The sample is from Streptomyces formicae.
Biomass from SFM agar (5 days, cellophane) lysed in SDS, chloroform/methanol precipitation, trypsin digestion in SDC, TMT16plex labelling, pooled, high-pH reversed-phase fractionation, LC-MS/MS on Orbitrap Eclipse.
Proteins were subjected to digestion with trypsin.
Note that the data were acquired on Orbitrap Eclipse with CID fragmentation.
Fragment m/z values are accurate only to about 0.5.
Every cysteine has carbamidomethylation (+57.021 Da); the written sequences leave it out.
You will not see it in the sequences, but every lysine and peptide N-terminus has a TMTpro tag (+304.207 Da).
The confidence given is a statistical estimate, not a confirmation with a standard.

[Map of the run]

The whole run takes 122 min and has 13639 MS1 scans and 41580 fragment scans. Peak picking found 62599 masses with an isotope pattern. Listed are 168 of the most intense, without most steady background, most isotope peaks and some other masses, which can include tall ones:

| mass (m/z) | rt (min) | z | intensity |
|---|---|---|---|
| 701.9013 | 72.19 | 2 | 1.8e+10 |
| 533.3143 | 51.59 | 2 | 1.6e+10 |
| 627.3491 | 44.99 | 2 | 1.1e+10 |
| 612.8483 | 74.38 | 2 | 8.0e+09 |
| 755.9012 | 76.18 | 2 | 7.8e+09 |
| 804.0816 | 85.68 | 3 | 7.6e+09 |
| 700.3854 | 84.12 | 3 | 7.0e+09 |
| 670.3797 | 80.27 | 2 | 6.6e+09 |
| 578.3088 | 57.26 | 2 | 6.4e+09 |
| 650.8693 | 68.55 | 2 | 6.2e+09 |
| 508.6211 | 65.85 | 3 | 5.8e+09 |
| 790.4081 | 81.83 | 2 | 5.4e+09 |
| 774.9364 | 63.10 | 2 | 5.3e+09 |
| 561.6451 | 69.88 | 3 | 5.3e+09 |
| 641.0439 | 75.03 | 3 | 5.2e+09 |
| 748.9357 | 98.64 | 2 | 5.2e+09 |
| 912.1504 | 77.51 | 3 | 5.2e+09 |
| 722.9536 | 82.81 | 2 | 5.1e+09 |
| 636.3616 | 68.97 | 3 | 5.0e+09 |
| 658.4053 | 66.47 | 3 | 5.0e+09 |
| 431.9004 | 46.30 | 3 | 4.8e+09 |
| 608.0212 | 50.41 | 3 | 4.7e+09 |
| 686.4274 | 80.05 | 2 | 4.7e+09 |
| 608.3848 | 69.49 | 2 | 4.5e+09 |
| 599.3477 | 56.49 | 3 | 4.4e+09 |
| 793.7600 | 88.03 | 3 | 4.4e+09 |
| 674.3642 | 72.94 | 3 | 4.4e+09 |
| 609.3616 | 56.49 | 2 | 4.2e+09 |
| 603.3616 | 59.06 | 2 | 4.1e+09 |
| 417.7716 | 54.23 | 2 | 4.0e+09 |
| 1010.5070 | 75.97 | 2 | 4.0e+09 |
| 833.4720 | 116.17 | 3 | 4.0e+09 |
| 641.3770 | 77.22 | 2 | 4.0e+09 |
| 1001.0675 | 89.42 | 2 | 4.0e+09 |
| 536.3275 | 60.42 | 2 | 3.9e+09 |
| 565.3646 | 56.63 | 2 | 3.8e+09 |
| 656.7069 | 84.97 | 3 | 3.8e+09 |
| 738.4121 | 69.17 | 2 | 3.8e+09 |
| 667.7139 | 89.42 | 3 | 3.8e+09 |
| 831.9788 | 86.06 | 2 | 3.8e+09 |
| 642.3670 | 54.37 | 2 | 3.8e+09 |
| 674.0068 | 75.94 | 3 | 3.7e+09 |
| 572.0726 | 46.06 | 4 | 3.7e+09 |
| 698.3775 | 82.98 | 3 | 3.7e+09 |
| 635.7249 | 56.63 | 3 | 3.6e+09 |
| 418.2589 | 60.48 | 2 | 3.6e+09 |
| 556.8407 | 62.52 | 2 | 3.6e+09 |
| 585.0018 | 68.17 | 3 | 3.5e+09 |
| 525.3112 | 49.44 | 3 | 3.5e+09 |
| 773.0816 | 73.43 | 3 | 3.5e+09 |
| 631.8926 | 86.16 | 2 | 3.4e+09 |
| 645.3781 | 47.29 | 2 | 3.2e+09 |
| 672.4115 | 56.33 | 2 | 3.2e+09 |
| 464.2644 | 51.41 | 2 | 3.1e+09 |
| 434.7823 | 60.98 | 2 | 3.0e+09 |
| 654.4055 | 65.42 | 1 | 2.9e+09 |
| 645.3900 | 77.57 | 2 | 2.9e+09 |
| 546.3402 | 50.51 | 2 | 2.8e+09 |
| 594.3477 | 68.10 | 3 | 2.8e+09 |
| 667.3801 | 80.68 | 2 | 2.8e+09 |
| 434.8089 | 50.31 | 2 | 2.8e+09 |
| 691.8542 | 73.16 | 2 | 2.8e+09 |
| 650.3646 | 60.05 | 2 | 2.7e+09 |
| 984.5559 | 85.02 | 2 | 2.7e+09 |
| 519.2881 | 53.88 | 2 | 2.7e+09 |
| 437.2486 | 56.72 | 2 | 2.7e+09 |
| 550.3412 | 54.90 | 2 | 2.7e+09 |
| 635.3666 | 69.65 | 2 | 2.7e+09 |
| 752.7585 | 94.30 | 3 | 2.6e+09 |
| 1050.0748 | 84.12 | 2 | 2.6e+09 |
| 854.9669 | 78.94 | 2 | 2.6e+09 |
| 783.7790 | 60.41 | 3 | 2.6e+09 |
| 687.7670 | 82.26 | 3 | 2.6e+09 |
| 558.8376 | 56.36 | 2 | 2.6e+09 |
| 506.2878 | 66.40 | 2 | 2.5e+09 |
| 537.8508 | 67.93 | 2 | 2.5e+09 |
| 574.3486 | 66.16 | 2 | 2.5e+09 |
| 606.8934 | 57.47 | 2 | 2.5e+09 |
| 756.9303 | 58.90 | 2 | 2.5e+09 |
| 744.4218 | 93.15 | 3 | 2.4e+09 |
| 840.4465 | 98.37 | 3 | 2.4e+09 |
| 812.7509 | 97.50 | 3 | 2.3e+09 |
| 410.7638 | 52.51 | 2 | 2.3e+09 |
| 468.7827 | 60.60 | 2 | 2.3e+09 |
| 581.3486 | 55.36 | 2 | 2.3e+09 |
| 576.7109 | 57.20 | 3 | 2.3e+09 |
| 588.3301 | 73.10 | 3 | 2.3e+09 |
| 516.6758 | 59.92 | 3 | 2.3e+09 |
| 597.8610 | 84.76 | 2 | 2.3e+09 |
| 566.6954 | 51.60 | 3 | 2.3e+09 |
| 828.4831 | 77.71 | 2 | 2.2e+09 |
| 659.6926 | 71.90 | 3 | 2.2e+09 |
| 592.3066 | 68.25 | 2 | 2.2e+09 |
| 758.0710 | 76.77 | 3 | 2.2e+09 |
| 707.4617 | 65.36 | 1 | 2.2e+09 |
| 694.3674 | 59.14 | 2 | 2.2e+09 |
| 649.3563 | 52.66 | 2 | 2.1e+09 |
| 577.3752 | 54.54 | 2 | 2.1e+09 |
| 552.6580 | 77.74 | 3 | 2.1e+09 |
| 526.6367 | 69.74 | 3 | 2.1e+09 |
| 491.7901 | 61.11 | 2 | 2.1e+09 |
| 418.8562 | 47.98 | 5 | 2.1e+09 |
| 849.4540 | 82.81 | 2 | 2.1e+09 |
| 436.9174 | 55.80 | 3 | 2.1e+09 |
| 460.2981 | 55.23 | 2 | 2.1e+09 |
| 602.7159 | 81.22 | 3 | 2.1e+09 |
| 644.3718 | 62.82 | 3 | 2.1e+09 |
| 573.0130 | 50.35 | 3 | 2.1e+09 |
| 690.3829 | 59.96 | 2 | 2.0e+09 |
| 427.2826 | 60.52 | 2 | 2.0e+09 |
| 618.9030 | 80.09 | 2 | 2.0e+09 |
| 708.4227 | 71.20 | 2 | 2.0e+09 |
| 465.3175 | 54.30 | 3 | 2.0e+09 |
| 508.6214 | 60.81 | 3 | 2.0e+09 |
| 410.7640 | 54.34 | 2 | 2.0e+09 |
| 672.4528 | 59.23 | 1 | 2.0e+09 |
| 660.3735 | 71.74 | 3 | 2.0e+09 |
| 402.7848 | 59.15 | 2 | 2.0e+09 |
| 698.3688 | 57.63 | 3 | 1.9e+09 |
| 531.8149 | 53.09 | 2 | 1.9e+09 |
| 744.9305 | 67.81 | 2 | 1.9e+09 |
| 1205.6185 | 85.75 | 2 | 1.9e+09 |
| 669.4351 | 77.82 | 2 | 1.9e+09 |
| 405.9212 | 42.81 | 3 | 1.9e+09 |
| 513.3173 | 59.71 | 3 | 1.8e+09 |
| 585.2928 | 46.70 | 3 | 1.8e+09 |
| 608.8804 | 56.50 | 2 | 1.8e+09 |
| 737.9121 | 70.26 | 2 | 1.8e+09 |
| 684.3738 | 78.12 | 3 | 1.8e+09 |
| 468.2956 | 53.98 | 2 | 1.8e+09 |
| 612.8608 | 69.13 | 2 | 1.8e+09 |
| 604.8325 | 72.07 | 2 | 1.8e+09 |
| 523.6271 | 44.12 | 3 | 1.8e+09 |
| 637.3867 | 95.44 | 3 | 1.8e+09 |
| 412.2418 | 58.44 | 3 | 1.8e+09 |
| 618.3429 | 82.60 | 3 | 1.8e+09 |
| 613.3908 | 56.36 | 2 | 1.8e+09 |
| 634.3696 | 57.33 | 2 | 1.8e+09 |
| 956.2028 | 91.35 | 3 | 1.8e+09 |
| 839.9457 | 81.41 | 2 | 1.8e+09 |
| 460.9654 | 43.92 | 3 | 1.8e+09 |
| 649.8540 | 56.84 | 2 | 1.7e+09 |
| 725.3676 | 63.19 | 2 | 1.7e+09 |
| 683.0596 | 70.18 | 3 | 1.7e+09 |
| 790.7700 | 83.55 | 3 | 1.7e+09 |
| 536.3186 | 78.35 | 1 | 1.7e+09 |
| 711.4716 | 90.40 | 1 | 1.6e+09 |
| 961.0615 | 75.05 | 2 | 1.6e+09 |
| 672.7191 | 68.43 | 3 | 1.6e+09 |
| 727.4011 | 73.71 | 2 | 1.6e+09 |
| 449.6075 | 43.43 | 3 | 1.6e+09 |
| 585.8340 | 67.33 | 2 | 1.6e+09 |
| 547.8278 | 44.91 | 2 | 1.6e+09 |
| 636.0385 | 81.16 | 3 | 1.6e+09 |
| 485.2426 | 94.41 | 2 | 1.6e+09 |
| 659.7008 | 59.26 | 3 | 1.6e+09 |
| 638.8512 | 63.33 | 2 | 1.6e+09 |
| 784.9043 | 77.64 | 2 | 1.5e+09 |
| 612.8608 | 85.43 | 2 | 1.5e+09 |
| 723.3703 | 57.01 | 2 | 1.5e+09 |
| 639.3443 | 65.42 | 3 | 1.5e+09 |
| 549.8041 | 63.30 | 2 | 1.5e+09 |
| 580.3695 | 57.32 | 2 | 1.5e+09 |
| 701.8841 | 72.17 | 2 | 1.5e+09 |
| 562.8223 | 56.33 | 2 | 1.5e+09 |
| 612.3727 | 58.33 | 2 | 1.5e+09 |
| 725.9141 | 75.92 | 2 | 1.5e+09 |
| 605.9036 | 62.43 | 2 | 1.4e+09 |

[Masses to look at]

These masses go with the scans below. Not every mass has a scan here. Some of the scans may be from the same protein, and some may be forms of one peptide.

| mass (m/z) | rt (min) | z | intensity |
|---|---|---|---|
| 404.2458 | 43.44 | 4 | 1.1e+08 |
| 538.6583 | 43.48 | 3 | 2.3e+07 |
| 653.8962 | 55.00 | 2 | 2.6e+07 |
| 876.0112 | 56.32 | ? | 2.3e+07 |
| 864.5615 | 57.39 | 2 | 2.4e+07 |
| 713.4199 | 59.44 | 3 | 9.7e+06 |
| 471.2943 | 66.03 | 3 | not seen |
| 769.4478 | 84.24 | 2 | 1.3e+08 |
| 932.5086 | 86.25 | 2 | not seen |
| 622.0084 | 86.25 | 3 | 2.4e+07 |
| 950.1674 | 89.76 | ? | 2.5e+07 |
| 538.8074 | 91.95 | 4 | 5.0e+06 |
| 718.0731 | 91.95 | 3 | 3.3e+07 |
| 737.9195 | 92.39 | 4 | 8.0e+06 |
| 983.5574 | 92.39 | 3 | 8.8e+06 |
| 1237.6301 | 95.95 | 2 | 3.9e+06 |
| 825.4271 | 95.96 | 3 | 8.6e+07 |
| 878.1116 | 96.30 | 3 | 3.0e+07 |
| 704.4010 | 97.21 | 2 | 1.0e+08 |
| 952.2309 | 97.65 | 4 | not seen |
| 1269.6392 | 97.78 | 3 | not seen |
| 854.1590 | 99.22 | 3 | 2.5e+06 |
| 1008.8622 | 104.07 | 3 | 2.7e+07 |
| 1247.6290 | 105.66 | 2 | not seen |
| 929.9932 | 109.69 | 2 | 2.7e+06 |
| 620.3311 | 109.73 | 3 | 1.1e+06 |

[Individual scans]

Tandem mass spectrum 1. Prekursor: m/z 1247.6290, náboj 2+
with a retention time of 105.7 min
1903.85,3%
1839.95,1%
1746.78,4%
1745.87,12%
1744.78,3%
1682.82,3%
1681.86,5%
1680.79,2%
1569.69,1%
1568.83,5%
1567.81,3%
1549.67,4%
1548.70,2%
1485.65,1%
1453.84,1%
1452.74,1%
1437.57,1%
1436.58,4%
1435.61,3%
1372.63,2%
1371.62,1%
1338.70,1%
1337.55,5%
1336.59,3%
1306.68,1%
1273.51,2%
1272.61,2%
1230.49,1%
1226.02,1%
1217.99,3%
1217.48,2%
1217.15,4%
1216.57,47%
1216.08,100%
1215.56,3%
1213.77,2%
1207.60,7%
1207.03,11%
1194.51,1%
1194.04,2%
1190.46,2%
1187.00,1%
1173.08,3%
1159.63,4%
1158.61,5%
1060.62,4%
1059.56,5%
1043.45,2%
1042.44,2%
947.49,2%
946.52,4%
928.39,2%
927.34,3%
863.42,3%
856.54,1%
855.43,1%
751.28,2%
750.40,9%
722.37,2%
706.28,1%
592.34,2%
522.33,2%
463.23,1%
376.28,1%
Ions assigned: y7+ 927.34, y8+ 1042.44, y10+ 1336.59, y11+ 1435.61, y14+ 1744.78, b2+ 463.23, b3+ 592.34, b5+ 750.40, b7+ 946.52, b8+ 1059.56, b9+ 1158.61, b11+ 1452.74, b12+ 1567.81, b12-H2O+ 1549.67, b5+ 13C 751.28, b7+ 13C 947.49, y8+ 13C 1043.45, b9+ 13C 1159.63
Likeliest peptide: ASEGTPVIVFFDEM[Oxidation]ESLFR (good, 90%)
From: AAA ATPase forming ring-shaped complexes (arc, A0A291Q4L0)

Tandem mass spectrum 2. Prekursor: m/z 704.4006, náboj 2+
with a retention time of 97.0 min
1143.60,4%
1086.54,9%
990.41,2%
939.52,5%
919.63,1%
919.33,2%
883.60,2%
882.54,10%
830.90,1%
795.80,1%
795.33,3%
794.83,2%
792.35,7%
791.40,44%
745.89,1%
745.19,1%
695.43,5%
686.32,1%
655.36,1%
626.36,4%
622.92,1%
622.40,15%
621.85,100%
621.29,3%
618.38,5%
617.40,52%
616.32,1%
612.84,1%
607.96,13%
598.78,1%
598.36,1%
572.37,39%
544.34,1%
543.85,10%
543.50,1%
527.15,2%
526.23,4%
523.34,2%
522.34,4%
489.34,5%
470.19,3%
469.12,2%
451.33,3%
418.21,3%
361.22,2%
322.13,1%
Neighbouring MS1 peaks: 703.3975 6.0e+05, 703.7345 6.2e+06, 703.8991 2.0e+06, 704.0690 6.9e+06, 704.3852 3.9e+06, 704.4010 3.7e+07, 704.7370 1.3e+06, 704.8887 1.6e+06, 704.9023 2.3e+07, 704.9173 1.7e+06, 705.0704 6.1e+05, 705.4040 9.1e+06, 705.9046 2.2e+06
Ions assigned: y3+ 322.13, y5+ 526.23, y8+ 791.40, y10+ 990.41, b1+ 418.21, b2+ 489.34, b3+ 617.40, b6+ 882.54, b7+ 939.52, b8+ 1086.54, b9+ 1143.60, parent-H2O++ 695.43, y5+ 13C 527.15, b3+ 13C 618.38, y8+ 13C 792.35, b6+ 13C 883.60
Likeliest peptide: LAQPPAGFGVF (firm, 99%)
From: AAA ATPase forming ring-shaped complexes (arc, A0A291Q4L0)

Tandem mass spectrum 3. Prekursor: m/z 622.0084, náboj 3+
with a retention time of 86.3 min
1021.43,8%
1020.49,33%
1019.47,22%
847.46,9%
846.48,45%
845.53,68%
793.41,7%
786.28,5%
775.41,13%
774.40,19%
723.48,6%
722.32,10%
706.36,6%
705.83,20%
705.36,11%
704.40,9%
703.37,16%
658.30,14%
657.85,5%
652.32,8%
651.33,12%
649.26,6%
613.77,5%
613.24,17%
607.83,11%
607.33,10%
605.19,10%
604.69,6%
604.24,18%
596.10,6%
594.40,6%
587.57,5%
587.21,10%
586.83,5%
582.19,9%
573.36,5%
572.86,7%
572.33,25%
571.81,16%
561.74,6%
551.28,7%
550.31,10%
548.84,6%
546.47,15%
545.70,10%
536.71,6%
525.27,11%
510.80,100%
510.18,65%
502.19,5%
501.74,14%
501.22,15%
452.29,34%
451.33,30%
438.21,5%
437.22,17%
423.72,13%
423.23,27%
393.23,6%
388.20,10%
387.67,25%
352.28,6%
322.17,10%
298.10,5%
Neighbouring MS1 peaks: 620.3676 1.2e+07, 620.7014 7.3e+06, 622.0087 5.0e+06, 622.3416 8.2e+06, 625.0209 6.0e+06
Ions assigned: y2+ 322.17, y3+ 437.22, y4+ 550.31, y5+ 651.33, y6+ 722.32, y7+ 793.41, y9+ 1019.47, y9++ 510.18, y10++ 545.70, b4+ 703.37, b5+ 774.40, b9++ 571.81, b10++ 607.83, y6-NH3+ or b12-H2O++ 705.36, b6+ or b14++ 845.53, y3+ 13C 438.21, b4+ 13C 704.40, y6+ 13C 723.48
Likeliest peptide: LDLGAAPEAATLDFR (firm, 99%)
From: Glyoxalase-like domain-containing protein (KY5_4735c, A0A291QE69)

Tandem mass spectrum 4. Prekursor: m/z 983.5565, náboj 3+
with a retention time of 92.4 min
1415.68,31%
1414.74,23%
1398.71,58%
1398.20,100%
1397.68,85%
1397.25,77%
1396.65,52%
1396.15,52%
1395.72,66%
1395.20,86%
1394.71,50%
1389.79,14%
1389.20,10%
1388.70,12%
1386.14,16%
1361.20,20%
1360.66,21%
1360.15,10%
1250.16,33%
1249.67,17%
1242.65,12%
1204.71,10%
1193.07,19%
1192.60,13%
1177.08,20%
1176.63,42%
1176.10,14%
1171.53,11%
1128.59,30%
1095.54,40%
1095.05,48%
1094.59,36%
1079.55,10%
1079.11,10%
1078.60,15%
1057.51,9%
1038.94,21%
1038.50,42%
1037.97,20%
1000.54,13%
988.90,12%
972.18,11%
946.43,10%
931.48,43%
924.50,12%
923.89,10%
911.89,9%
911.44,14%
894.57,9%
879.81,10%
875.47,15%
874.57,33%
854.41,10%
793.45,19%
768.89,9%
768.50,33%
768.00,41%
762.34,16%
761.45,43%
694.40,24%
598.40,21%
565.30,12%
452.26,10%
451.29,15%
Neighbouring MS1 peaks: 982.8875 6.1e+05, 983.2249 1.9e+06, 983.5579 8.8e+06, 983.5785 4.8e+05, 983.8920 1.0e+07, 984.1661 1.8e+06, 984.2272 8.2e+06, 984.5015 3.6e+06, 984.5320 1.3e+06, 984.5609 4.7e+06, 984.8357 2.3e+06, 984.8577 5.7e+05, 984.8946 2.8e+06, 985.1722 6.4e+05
Ions assigned: y1+ 451.29, y2+ 598.40, y3+ 761.45, y4+ 874.57, y7++ 768.00, y11++ 946.43, y13++ 1078.60, y15++ 1192.60, b2+ 565.30, b3+ 694.40, b4+ 793.45, b5+ 894.57, b6+ 1057.51, b7+ 1128.59, b8+ 1242.65, b10+ 1414.74, b11++ 924.50, b13++ 1038.50, b14++ 1095.05, b15++ 1176.63, b16++ 1250.16, y3+ 13C 762.34, y4+ 13C 875.47
Likeliest peptide: FLEVTYANGDKEVLYFK (firm, 99%)
From: AAA ATPase forming ring-shaped complexes (arc, A0A291Q4L0)

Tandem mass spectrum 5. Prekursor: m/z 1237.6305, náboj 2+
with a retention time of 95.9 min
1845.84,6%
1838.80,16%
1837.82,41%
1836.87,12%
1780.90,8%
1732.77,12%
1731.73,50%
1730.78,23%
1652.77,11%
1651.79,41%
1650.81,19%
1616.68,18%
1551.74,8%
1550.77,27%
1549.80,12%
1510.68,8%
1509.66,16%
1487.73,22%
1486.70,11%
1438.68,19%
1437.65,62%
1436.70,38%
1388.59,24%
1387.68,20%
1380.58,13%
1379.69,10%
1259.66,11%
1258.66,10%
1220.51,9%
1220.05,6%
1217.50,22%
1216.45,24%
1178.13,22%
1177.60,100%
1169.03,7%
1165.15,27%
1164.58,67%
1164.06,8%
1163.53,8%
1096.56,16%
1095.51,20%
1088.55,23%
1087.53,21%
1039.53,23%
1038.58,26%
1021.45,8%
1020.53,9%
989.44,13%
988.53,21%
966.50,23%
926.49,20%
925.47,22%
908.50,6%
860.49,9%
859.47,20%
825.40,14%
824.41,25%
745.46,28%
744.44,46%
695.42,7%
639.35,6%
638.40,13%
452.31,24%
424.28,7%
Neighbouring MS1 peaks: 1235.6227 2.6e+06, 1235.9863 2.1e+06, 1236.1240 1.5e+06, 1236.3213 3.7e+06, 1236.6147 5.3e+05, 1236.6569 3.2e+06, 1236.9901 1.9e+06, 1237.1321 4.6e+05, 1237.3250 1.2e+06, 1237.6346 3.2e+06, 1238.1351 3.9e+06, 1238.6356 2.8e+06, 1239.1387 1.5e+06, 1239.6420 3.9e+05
Ions assigned: y7+ 744.44, y8+ 859.47, y9+ 988.53, y10+ 1087.53, y12+ 1379.69, y13+ 1436.70, y14+ 1549.80, y15+ 1650.81, y17+ 1836.87, b1+ 452.31, b2+ 638.40, b3+ 695.42, b4+ 824.41, b5+ 925.47, b6+ 1038.58, b7+ 1095.51, b8+ 1258.66, b9+ 1387.68, b10+ 1486.70, b12+ 1730.78, b5-NH3+ 908.50, b6-H2O+ 1020.53, a1+ 424.28, b2+ 13C 639.35, y7+ 13C 745.46, b4+ 13C 825.40, y8+ 13C 860.49, y9+ 13C 989.44, b7+ 13C 1096.56
Likeliest peptide: FWGETLGYEVEDNSALIAR (firm, 99%)
From: Glyoxalase-like domain-containing protein (KY5_4735c, A0A291QE69)

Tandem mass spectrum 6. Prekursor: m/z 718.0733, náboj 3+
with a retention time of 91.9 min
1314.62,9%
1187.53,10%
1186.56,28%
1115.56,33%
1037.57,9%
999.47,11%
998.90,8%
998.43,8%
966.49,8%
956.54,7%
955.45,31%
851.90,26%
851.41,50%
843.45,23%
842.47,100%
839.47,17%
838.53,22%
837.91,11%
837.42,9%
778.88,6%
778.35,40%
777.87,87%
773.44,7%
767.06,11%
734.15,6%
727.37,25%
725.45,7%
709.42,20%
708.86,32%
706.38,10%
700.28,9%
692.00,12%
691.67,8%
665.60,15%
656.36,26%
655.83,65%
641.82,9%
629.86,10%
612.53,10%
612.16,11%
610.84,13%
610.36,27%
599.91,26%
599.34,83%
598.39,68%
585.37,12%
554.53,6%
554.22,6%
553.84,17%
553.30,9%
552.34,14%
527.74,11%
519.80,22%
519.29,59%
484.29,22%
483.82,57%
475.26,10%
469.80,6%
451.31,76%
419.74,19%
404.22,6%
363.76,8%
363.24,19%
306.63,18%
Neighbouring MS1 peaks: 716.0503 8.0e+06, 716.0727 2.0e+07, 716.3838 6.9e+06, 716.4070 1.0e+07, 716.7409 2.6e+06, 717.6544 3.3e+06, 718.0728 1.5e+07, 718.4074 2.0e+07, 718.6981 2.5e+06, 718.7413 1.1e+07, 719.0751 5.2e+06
Ions assigned: y1+ 451.31, y2+ 598.39, y3+ 727.37, y4+ 842.47, y5+ 955.45, y6+ 1115.56, y7+ 1186.56, y8+ 1314.62, b1+ 404.22, b2+ 475.26, b3++ 306.63, b4+ 725.45, b4++ 363.24, b5+ 838.53, b5++ 419.74, b6+ 966.49, b6++ 483.82, b7+ 1037.57, b7++ 519.29, b8++ 599.34, b9++ 655.83, b11++ 777.87, b12++ 851.41, y3-H2O+ 709.42, y4+ 13C 843.45, y5+ 13C 956.54, y7+ 13C 1187.53
Likeliest peptide: VAHLLQACIDEFK (firm, 99%)
From: AAA ATPase forming ring-shaped complexes (arc, A0A291Q4L0)

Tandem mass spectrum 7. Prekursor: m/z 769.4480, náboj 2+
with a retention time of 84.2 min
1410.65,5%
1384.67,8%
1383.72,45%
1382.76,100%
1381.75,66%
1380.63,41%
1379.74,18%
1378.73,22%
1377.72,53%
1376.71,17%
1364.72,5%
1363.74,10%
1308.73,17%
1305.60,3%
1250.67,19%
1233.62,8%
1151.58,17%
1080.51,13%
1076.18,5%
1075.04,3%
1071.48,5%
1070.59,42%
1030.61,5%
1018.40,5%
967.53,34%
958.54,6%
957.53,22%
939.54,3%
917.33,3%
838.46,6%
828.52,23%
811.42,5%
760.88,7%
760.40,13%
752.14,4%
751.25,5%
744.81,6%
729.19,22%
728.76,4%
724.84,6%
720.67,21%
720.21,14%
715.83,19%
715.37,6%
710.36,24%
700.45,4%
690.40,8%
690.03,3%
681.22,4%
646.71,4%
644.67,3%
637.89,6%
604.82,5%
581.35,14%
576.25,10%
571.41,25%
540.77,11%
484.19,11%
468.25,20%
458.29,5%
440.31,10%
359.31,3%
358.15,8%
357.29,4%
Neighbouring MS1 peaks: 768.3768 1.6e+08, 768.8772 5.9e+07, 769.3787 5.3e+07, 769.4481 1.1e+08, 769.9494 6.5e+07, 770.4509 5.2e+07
Ions assigned: y4+ 458.29, y5+ 571.41, y6+ 700.45, y7+ 828.52, y8+ 957.53, y9+ 1070.59, b1+ 468.25, b2+ 581.35, b3+ 710.36, b4+ 838.46, b5+ 967.53, b6+ 1080.51, b7+ 1151.58, b8+ 1250.67, b9+ 1363.74, y7-NH3+ 811.42, b8-NH3+ 1233.62, y4-H2O+ or a1+ 440.31, parent-H2O++ 760.40, y8+ 13C 958.54, y9+ 13C 1071.48, b9+ 13C 1364.72
Likeliest peptide: YLEQEIAVLR (firm, 99%)
From: AAA ATPase forming ring-shaped complexes (arc, A0A291Q4L0)

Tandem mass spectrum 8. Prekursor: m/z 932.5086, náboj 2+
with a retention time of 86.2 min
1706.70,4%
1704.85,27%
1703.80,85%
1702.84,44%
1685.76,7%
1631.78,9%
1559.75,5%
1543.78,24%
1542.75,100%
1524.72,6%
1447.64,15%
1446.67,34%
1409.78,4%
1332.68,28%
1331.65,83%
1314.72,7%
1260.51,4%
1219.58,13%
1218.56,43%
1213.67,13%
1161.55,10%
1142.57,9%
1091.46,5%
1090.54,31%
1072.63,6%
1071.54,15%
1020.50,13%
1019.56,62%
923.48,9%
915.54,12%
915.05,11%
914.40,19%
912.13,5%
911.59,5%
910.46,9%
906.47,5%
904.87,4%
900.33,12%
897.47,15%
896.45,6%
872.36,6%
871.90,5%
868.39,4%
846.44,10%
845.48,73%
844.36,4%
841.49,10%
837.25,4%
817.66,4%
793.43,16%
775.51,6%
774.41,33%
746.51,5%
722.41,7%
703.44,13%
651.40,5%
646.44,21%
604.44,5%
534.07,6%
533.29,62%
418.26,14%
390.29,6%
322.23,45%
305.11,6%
The same neutral mass as scan 3, at another charge and at about the same time. Shared peaks include that scan's b4+, b5+, y2+, y5+, y6+, y7+ and y9+.
Ions assigned: y2+ 322.23, y5+ 651.40, y6+ 722.41, y7+ 793.43, y9+ 1019.56, y10+ 1090.54, y11+ 1161.55, y12+ 1218.56, y13+ 1331.65, y14+ 1446.67, b1+ 418.26, b2+ 533.29, b3+ 646.44, b4+ 703.44, b5+ 774.41, b6+ 845.48, b8+ 1071.54, b9+ 1142.57, b10+ 1213.67, b11+ 1314.72, b13+ 1542.75, y2-NH3+ 305.11, b12-H2O+ 1409.78, b13-H2O+ 1524.72, a1+ 390.29, a5+ 746.51, parent-H2O++ 923.48, b6+ 13C 846.44, y9+ 13C 1020.50, y10+ 13C 1091.46, y12+ 13C 1219.58, y13+ 13C 1332.68, y14+ 13C 1447.64, b13+ 13C 1543.78
Likeliest peptide: LDLGAAPEAATLDFR (firm, 99%)
From: Glyoxalase-like domain-containing protein (KY5_4735c, A0A291QE69)

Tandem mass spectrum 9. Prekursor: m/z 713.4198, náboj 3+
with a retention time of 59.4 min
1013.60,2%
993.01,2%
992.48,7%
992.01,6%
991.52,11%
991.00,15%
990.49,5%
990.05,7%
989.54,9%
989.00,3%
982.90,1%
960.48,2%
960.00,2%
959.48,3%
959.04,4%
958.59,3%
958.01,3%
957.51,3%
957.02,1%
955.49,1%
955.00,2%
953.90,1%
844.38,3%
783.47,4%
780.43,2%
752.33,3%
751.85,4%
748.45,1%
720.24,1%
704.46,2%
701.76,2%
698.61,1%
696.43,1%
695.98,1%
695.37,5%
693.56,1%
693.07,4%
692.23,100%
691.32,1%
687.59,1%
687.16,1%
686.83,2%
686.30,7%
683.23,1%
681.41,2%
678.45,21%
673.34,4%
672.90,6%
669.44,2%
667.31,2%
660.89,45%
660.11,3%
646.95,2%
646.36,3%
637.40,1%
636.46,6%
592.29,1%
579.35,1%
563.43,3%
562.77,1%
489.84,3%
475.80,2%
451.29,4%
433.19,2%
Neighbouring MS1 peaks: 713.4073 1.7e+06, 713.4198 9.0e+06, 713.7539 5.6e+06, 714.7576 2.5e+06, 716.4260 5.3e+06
Ions assigned: y1+ 451.29, y3+ 636.46, y4+ 783.47, y6+ 1013.60, b6++ 678.45, y9-H2O++ 692.23, y3+ 13C 637.40
Likeliest peptide: KQIM[Oxidation]TEFGQK (firm, 99%)
From: Small ribosomal subunit protein uS15 (rpsO, A0A291QH02)

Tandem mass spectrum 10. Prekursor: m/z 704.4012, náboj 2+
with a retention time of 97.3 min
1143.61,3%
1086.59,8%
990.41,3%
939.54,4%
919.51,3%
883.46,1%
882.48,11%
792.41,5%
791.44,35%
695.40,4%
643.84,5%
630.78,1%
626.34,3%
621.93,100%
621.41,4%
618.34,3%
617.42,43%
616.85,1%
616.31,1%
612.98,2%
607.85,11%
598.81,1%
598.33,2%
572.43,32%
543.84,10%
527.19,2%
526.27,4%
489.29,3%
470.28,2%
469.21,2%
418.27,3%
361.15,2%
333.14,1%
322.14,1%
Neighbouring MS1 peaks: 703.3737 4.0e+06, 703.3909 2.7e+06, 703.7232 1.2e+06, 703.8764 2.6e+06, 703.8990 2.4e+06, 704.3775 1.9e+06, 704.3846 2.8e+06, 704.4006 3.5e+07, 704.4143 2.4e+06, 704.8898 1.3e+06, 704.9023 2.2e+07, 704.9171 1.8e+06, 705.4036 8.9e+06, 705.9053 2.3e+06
Same precursor as scan 2 and at about the same time. Shared peaks include scan 2's b6+, b7+, b8+, b9+, y3+, y5+, y8+ and y10+.
Ions assigned: y3+ 322.14, y4+ 469.21, y5+ 526.27, y8+ 791.44, y9+ 919.51, y10+ 990.41, b1+ 418.27, b2+ 489.29, b3+ 617.42, b6+ 882.48, b7+ 939.54, b8+ 1086.59, b9+ 1143.61, parent-H2O++ 695.40, b3+ 13C 618.34, y8+ 13C 792.41, b6+ 13C 883.46
Likeliest peptide: LAQPPAGFGVF (firm, 99%)
From: AAA ATPase forming ring-shaped complexes (arc, A0A291Q4L0)

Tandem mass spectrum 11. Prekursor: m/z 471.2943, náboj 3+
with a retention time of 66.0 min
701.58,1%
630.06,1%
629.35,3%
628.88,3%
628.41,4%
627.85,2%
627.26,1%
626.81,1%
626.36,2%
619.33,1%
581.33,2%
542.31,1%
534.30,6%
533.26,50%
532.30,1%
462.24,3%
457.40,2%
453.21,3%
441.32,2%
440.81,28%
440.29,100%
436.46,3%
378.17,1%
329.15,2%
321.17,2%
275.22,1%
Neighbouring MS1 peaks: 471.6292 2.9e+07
Ions assigned: y3+ 329.15, y8++ 440.29, b2+ 533.26, b2+ 13C 534.30
Likeliest peptide: IDPAILRPGR (tentative, 50%); or LDPALLRPGR (tentative, 50%)
From: AAA ATPase forming ring-shaped complexes (arc, A0A291Q4L0)

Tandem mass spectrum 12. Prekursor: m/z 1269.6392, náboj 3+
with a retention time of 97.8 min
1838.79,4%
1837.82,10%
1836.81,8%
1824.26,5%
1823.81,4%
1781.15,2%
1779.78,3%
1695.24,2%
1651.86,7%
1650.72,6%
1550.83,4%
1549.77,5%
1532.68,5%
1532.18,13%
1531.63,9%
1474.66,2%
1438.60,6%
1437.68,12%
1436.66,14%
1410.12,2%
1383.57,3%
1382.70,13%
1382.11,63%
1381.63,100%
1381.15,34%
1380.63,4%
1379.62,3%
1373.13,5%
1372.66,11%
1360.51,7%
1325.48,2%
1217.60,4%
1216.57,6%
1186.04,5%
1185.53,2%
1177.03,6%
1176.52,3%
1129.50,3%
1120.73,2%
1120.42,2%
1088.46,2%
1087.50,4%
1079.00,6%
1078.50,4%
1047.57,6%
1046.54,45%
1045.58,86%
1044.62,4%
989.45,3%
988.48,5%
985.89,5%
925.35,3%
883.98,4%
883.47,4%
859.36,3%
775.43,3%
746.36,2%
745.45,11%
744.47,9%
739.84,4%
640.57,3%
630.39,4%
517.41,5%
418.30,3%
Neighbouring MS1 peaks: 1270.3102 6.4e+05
Against scan 5, the neutral mass is about 1332.65 Da heavier. The peaks in common include that scan's y8+, y9+, y10+, y12+, y13+, y14+, y15+ and y17+.
Ions assigned: y7+ 744.47, y8+ 859.36, y9+ 988.48, y10+ 1087.50, y11+ 1216.57, y12+ 1379.62, y13+ 1436.66, y14+ 1549.77, y14++ 775.43, y15+ 1650.72, y16+ 1779.78, y17+ 1836.81, y25++ 1381.63, y28++ 1531.63, y31++ 1695.24, b1+ 418.30, b2+ 517.41, b4+ 745.45, b17++ 1079.00, b19++ 1186.04, b23++ 1410.12, b24++ 1474.66, b19-H2O++ 1177.03, y25-NH3++ or y25-H2O++ 1372.66, b4+ 13C 746.36, y9+ 13C 989.45, y10+ 13C 1088.46, y11+ 13C 1217.60, y13+ 13C 1437.68, y15+ 13C 1651.86, y17+ 13C 1837.82
Likeliest peptide: LVIDAN[Deamidated]DPHAQASFWGETLGYEVEDNSALIAR (tentative, 55%); or LVIDANDPHAQASFWGETLGYEVEDNSALIAR picked at isotope +1 (speculative, 30%); or LVIDANDPHAQ[Deamidated]ASFWGETLGYEVEDNSALIAR (speculative, 5%)
From: Glyoxalase-like domain-containing protein (KY5_4735c, A0A291QE69)

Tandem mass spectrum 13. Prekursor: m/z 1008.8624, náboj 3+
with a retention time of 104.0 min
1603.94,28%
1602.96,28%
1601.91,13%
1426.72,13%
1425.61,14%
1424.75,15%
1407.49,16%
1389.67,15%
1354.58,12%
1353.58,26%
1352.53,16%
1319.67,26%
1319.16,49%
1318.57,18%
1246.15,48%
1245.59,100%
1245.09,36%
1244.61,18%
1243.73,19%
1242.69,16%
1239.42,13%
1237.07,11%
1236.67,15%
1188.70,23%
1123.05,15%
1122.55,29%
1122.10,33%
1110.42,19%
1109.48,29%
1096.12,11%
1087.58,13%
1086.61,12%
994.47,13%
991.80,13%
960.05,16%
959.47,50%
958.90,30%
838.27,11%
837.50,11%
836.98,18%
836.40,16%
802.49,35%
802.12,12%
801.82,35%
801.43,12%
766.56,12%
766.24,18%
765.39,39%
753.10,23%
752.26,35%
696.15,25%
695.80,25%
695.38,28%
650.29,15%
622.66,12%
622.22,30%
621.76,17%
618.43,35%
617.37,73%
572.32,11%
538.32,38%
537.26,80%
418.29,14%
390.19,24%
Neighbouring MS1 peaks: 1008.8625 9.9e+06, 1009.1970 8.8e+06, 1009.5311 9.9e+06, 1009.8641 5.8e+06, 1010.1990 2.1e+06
Compared with scan 10, this peptide measures about 1616.78 Da heavier. Shared peaks include that scan's b1+, b3+ and b8+.
Ions assigned: y4+ 390.19, y5+ 537.26, y6+ 650.29, y7+ 765.39, y8+ 836.40, y10+ 994.47, y11+ 1109.48, y13+ 1352.53, b1+ 418.29, b3+ 617.37, b8+ 1086.61, b10+ 1242.69, b11+ 1389.67, b13+ 1601.91, b13++ 801.82, b14++ 836.98, b16++ 958.90, b22++ 1245.09, b23++ 1318.57, y5+ 13C 538.32, b3+ 13C 618.43, y7+ 13C 766.24, y11+ 13C 1110.42
Likeliest peptide: LAQPPAGFGVFLVANEDGTADIFTGGR (firm, 99%)
From: AAA ATPase forming ring-shaped complexes (arc, A0A291Q4L0)

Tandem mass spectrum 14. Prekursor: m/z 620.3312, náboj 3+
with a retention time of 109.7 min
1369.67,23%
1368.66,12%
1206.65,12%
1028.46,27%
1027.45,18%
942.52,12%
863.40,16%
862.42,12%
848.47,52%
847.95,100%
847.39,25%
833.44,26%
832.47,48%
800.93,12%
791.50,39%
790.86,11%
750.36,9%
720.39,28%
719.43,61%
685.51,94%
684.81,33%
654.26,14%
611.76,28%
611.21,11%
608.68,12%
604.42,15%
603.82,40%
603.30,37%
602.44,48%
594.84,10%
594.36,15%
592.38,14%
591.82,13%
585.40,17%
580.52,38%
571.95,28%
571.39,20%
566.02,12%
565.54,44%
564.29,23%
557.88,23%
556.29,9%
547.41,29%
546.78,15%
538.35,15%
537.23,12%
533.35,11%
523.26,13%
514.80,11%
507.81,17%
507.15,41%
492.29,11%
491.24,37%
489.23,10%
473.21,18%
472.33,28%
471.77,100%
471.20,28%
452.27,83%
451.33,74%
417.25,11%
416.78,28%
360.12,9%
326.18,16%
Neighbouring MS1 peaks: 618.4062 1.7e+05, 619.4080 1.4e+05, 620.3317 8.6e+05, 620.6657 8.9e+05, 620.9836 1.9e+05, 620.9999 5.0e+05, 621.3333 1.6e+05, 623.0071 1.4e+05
Ions assigned: y5+ 654.26, y8+ 1027.45, b4+ 719.43, b5+ 832.47, b7++ 546.78, b8++ 603.82, b9++ 684.81, b11++ 790.86, b12++ 847.95, b8-H2O++ 594.36, y4+ or b2+ 491.24, y11+ or b9+ 1368.66, b4+ 13C 720.39, b5+ 13C 833.44
Likeliest peptide: DAVELPYLYPDLF (good, 90%)
From: AAA ATPase forming ring-shaped complexes (arc, A0A291Q4L0)

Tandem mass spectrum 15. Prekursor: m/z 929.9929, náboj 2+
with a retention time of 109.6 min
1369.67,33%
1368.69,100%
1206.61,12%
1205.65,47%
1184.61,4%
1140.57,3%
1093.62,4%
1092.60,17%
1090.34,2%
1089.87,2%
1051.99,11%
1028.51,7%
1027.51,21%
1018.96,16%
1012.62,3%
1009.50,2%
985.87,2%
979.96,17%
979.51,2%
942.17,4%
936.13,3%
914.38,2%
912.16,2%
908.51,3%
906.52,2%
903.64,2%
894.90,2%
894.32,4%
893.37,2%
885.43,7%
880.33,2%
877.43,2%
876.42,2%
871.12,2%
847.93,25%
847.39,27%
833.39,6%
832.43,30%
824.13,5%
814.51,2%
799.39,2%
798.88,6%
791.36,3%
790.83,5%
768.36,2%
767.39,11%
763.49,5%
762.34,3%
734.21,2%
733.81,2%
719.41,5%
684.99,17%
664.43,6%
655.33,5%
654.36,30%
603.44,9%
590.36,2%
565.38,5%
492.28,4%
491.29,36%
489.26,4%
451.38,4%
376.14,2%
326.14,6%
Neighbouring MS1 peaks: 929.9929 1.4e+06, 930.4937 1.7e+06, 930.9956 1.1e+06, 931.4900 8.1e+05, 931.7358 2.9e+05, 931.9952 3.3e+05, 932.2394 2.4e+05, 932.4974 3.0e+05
Same neutral mass as scan 14, in a different charge state and at about the same time. The peaks in common include that scan's b4+, b5+, y5+ and y8+.
Ions assigned: y5+ 654.36, y6+ 767.39, y8+ 1027.51, y9+ 1140.57, y11+ 1368.69, b3+ 590.36, b4+ 719.41, b5+ 832.43, b7+ 1092.60, b8+ 1205.65, y3-H2O+ 376.14, y8-H2O+ 1009.50, b5-H2O+ 814.51, y4+ or b2+ 491.29, y5+ 13C 655.33, y6+ 13C 768.36, b5+ 13C 833.39, y8+ 13C 1028.51, b7+ 13C 1093.62, b8+ 13C 1206.61, y11+ 13C 1369.67
Likeliest peptide: DAVELPYLYPDLF (firm, 99%)
From: AAA ATPase forming ring-shaped complexes (arc, A0A291Q4L0)

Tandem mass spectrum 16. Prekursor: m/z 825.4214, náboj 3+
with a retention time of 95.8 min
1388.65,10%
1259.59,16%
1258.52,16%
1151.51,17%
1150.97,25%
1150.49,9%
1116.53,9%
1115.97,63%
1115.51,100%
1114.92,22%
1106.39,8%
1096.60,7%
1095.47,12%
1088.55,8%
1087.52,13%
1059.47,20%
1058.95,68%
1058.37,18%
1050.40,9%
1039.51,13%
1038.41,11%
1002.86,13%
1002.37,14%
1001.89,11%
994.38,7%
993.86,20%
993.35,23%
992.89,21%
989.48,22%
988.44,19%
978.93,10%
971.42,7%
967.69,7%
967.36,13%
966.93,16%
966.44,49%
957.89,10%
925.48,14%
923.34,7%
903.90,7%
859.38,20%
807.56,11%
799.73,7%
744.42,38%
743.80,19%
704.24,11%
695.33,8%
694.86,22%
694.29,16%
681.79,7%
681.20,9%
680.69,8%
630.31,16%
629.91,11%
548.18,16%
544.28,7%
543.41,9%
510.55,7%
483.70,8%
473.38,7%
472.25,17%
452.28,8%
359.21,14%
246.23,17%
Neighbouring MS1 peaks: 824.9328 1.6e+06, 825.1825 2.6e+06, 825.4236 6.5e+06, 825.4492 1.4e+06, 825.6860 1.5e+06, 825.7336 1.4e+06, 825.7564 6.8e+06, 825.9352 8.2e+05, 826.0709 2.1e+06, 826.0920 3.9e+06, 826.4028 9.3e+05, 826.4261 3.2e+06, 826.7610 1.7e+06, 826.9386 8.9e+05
The same neutral mass as scan 5, in a different charge state and at about the same time. Shared peaks include that scan's b5+, b6+, b7+, b8+, y7+, y8+, y9+ and y10+.
Ions assigned: y2+ 246.23, y3+ 359.21, y4+ 472.25, y5+ 543.41, y6+ 630.31, y7+ 744.42, y8+ 859.38, y9+ 988.44, y10+ 1087.52, b1+ 452.28, b3+ 695.33, b5+ 925.48, b6+ 1038.41, b7+ 1095.47, b8+ 1258.52, b8++ 629.91, b9++ 694.29, b10++ 743.80, b13++ 923.34, b14++ 966.44, b15++ 1002.37, b16++ 1058.95, b17++ 1115.51, b18++ 1150.97, y9-NH3+ 971.42, b15-H2O++ 992.89, y4+ 13C 473.38, y10+ 13C 1088.55, b7+ 13C 1096.60
Likeliest peptide: FWGETLGYEVEDNSALIAR (firm, 99%)
From: Glyoxalase-like domain-containing protein (KY5_4735c, A0A291QE69)

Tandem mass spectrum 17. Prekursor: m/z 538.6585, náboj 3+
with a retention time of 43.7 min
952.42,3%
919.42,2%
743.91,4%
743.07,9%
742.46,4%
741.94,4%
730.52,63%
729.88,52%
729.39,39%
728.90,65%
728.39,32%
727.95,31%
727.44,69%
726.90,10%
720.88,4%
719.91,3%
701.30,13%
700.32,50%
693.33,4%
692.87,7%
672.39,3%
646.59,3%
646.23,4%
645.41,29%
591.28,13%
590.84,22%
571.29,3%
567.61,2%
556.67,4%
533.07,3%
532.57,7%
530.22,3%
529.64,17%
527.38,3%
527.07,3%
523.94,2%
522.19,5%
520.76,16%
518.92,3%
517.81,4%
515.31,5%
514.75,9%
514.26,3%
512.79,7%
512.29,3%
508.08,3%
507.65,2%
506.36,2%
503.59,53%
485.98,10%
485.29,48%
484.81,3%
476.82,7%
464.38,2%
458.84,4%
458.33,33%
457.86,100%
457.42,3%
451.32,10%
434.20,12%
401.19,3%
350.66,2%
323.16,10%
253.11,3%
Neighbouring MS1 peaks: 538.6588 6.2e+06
Ions assigned: y1+ 451.32, y3+ 645.41, y3++ 323.16, y5++ 457.86, y7++ 590.84, b1+ 434.20, b2+ 571.29, b3+ 700.32, b5++ 485.29, a3+ 672.39, y3+ 13C 646.23, b3+ 13C 701.30
Likeliest peptide: EHELRPPK (firm, 99%)
From: AAA ATPase forming ring-shaped complexes (arc, A0A291Q4L0)

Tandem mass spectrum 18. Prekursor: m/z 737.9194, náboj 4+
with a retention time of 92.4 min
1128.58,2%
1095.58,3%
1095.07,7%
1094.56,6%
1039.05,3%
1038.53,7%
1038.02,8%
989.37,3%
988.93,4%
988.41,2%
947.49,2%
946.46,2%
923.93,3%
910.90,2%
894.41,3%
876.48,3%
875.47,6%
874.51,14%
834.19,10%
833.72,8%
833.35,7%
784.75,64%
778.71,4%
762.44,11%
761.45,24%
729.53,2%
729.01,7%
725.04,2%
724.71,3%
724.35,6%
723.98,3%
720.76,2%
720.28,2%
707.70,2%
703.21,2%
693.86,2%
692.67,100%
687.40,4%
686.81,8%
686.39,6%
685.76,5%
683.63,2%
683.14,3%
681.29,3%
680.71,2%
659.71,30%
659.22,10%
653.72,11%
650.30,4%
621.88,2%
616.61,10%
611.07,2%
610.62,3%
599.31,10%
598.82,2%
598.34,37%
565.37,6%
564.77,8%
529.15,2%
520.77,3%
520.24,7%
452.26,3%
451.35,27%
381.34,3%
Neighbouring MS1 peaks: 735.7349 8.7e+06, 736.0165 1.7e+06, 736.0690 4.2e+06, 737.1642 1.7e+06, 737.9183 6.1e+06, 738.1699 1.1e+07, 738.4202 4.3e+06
Same neutral mass as scan 4, at another charge and at about the same time. Shared peaks include scan 4's b5+, b7+, b13++, b14++, y1+, y2+, y3+ and y4+.
Ions assigned: y1+ 451.35, y2+ 598.34, y3+ 761.45, y4+ 874.51, b2+ 565.37, b5+ 894.41, b7+ 1128.58, b7++ 564.77, b13++ 1038.02, b14++ 1094.56, y3+ 13C 762.44, y4+ 13C 875.47
Likeliest peptide: FLEVTYANGDKEVLYFK (firm, 99%)
From: AAA ATPase forming ring-shaped complexes (arc, A0A291Q4L0)

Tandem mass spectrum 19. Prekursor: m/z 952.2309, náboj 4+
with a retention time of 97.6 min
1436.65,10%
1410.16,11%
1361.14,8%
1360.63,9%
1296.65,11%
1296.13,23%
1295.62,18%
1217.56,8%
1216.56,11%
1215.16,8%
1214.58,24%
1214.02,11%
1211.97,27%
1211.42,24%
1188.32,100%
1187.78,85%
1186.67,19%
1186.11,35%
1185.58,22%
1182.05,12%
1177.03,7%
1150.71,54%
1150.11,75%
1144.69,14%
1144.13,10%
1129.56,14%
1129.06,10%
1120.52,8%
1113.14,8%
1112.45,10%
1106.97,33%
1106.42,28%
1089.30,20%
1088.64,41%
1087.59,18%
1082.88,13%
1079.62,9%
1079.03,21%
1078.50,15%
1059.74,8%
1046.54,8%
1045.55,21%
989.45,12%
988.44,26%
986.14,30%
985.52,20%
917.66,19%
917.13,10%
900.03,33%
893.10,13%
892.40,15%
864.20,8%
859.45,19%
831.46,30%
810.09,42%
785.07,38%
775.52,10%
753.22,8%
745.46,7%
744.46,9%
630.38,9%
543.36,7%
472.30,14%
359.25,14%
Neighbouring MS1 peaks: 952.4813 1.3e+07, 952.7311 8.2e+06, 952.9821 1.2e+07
Against scan 5, the neutral mass is about 1331.65 Da heavier. The peaks in common include that scan's y7+, y8+, y9+, y10+ and y13+.
Ions assigned: y3+ 359.25, y4+ 472.30, y5+ 543.36, y7+ 744.46, y8+ 859.45, y9+ 988.44, y10+ 1087.59, y11+ 1216.56, y13+ 1436.65, y29+++ 1059.74, b7+ 1045.55, b14++ 892.40, b15++ 985.52, b17++ 1079.03, b19++ 1185.58, b20++ 1214.58, b21++ 1296.13, b22++ 1360.63, b23++ 1410.16, y6+ or b3+ 630.38, b12++ or y14++ 775.52, y20++ or b18++ 1129.06, y9+ 13C 989.45, b7+ 13C 1046.54, y11+ 13C 1217.56
Likeliest peptide: LVIDANDPHAQASFWGETLGYEVEDNSALIAR (firm, 99%)
From: Glyoxalase-like domain-containing protein (KY5_4735c, A0A291QE69)

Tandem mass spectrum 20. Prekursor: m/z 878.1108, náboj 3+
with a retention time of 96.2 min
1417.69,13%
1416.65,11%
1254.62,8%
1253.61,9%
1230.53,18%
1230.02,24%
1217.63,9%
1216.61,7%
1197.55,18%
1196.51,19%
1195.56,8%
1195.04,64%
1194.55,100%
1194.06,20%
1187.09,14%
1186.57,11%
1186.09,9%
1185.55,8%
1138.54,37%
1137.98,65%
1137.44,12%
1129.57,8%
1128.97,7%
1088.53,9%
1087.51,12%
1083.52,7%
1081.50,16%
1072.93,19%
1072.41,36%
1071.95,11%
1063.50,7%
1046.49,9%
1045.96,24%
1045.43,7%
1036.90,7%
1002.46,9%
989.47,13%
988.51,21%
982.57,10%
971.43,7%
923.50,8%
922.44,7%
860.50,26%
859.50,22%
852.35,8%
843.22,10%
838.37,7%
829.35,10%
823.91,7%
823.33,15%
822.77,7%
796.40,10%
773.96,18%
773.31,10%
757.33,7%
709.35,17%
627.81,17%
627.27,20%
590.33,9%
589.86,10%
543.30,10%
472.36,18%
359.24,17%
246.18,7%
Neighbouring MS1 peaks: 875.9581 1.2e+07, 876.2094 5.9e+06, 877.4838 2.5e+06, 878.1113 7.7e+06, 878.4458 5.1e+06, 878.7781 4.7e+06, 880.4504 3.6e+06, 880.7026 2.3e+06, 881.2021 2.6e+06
Compared with scan 5, the neutral mass is about 158.06 Da heavier. Recurring here: scan 5's y8+, y9+ and y10+. Moved by the same mass: scan 5's b2+ to 796.40 (b4+ here), b4+ to 982.57 (b6+ here), b5+ to 1083.52 (b7+ here), b6+ to 1196.51 (b8+ here), b7+ to 1253.61 (b9+ here).
Ions assigned: y2+ 246.18, y3+ 359.24, y4+ 472.36, y5+ 543.30, y8+ 859.50, y9+ 988.51, y10+ 1087.51, y11+ 1216.61, b4+ 796.40, b6+ 982.57, b7+ 1083.52, b8+ 1196.51, b9+ 1253.61, b10+ 1416.65, b10++ 709.35, b11++ 773.31, b12++ 823.33, b15++ 1002.46, b16++ 1045.96, b17++ 1081.50, b18++ 1137.98, b19++ 1194.55, b20++ 1230.02, y9-NH3+ 971.43, b17-H2O++ 1072.41, y9+ 13C 989.47, y10+ 13C 1088.53, b8+ 13C 1197.55, b9+ 13C 1254.62
Likeliest peptide: ASFWGETLGYEVEDNSALIAR (firm, 99%)
From: Glyoxalase-like domain-containing protein (KY5_4735c, A0A291QE69)

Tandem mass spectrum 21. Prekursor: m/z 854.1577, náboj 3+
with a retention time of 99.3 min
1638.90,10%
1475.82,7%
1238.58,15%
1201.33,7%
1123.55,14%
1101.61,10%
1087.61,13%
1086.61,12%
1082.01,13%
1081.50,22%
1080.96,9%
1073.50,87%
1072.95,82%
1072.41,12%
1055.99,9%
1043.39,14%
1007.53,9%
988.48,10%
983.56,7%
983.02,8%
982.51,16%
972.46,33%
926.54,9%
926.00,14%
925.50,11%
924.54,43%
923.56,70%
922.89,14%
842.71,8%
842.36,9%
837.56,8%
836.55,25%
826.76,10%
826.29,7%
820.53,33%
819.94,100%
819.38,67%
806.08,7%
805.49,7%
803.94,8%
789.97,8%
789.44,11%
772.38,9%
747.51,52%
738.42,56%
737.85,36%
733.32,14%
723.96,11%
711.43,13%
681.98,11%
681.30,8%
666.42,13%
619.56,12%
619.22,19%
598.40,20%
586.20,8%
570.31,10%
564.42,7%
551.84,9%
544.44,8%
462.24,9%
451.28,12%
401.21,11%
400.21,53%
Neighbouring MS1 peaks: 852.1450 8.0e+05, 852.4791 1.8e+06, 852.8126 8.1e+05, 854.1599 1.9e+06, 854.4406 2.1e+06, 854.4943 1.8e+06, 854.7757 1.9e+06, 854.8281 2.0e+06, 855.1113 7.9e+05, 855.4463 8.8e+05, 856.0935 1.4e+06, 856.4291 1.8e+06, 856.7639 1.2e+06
Ions assigned: y1+ 451.28, y2+ 598.40, y3+ 711.43, y4+ 826.29, y5+ 923.56, y5++ 462.24, y6+ 1086.61, y15++ 1072.41, b6+ 988.48, b7+ 1101.61, b9++ 681.30, b10++ 738.42, b11++ 819.94, b13++ 926.00, b14++ 982.51, b15++ 1055.99, y5+ 13C 924.54
Likeliest peptide: IRDAVELPYLYPDLFK (firm, 99%)
From: AAA ATPase forming ring-shaped complexes (arc, A0A291Q4L0)

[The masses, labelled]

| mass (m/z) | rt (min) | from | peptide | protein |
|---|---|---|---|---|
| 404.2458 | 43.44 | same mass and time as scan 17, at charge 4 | EHELRPPK | arc |
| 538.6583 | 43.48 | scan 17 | EHELRPPK | arc |
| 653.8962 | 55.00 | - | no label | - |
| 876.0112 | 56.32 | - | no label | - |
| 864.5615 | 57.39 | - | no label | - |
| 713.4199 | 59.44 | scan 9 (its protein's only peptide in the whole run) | KQIM[Oxidation]TEFGQK | rpsO (rests on one peptide) |
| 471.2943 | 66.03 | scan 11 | IDPAILRPGR (I or L uncertain) | arc |
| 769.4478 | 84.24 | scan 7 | YLEQEIAVLR | arc |
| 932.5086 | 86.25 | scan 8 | LDLGAAPEAATLDFR | Glyoxalase-like domain-containing protein (A0A291QE69) |
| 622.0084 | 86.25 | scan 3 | LDLGAAPEAATLDFR | Glyoxalase-like domain-containing protein (A0A291QE69) |
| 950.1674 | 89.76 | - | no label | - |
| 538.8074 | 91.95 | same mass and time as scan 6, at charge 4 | VAHLLQACIDEFK | arc |
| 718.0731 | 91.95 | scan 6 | VAHLLQACIDEFK | arc |
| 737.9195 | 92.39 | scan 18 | FLEVTYANGDKEVLYFK | arc |
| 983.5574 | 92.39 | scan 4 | FLEVTYANGDKEVLYFK | arc |
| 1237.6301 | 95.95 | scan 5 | FWGETLGYEVEDNSALIAR | Glyoxalase-like domain-containing protein (A0A291QE69) |
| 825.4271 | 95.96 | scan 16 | FWGETLGYEVEDNSALIAR | Glyoxalase-like domain-containing protein (A0A291QE69) |
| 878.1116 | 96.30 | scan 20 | ASFWGETLGYEVEDNSALIAR | Glyoxalase-like domain-containing protein (A0A291QE69) |
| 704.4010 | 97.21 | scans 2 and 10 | LAQPPAGFGVF | arc |
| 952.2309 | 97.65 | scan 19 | LVIDANDPHAQASFWGETLGYEVEDNSALIAR | Glyoxalase-like domain-containing protein (A0A291QE69) |
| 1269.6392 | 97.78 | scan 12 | LVIDAN[Deamidated]DPHAQASFWGETLGYEVEDNSALIAR (uncertain) | Glyoxalase-like domain-containing protein (A0A291QE69) |
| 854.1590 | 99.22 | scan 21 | IRDAVELPYLYPDLFK | arc |
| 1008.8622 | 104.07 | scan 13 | LAQPPAGFGVFLVANEDGTADIFTGGR | arc |
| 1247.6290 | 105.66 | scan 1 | ASEGTPVIVFFDEM[Oxidation]ESLFR | arc |
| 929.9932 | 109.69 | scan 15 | DAVELPYLYPDLF | arc |
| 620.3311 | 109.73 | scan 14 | DAVELPYLYPDLF | arc |

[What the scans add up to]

- Scans 1, 2, 4, 6, 7, 10, 11, 13, 14, 15, 17, 18 and 21: 10 peptides of AAA ATPase forming ring-shaped complexes (arc, A0A291Q4L0). These scans cover residues 27-36, 91-117, 244-267, 338-356, 399-408, 473-489 and 522-534 of its 588 residues.
- Scans 3, 5, 8, 12, 16, 19 and 20: 4 peptides of Glyoxalase-like domain-containing protein (KY5_4735c, A0A291QE69). These scans cover residues 8-39 and 41-55 of its 150 residues.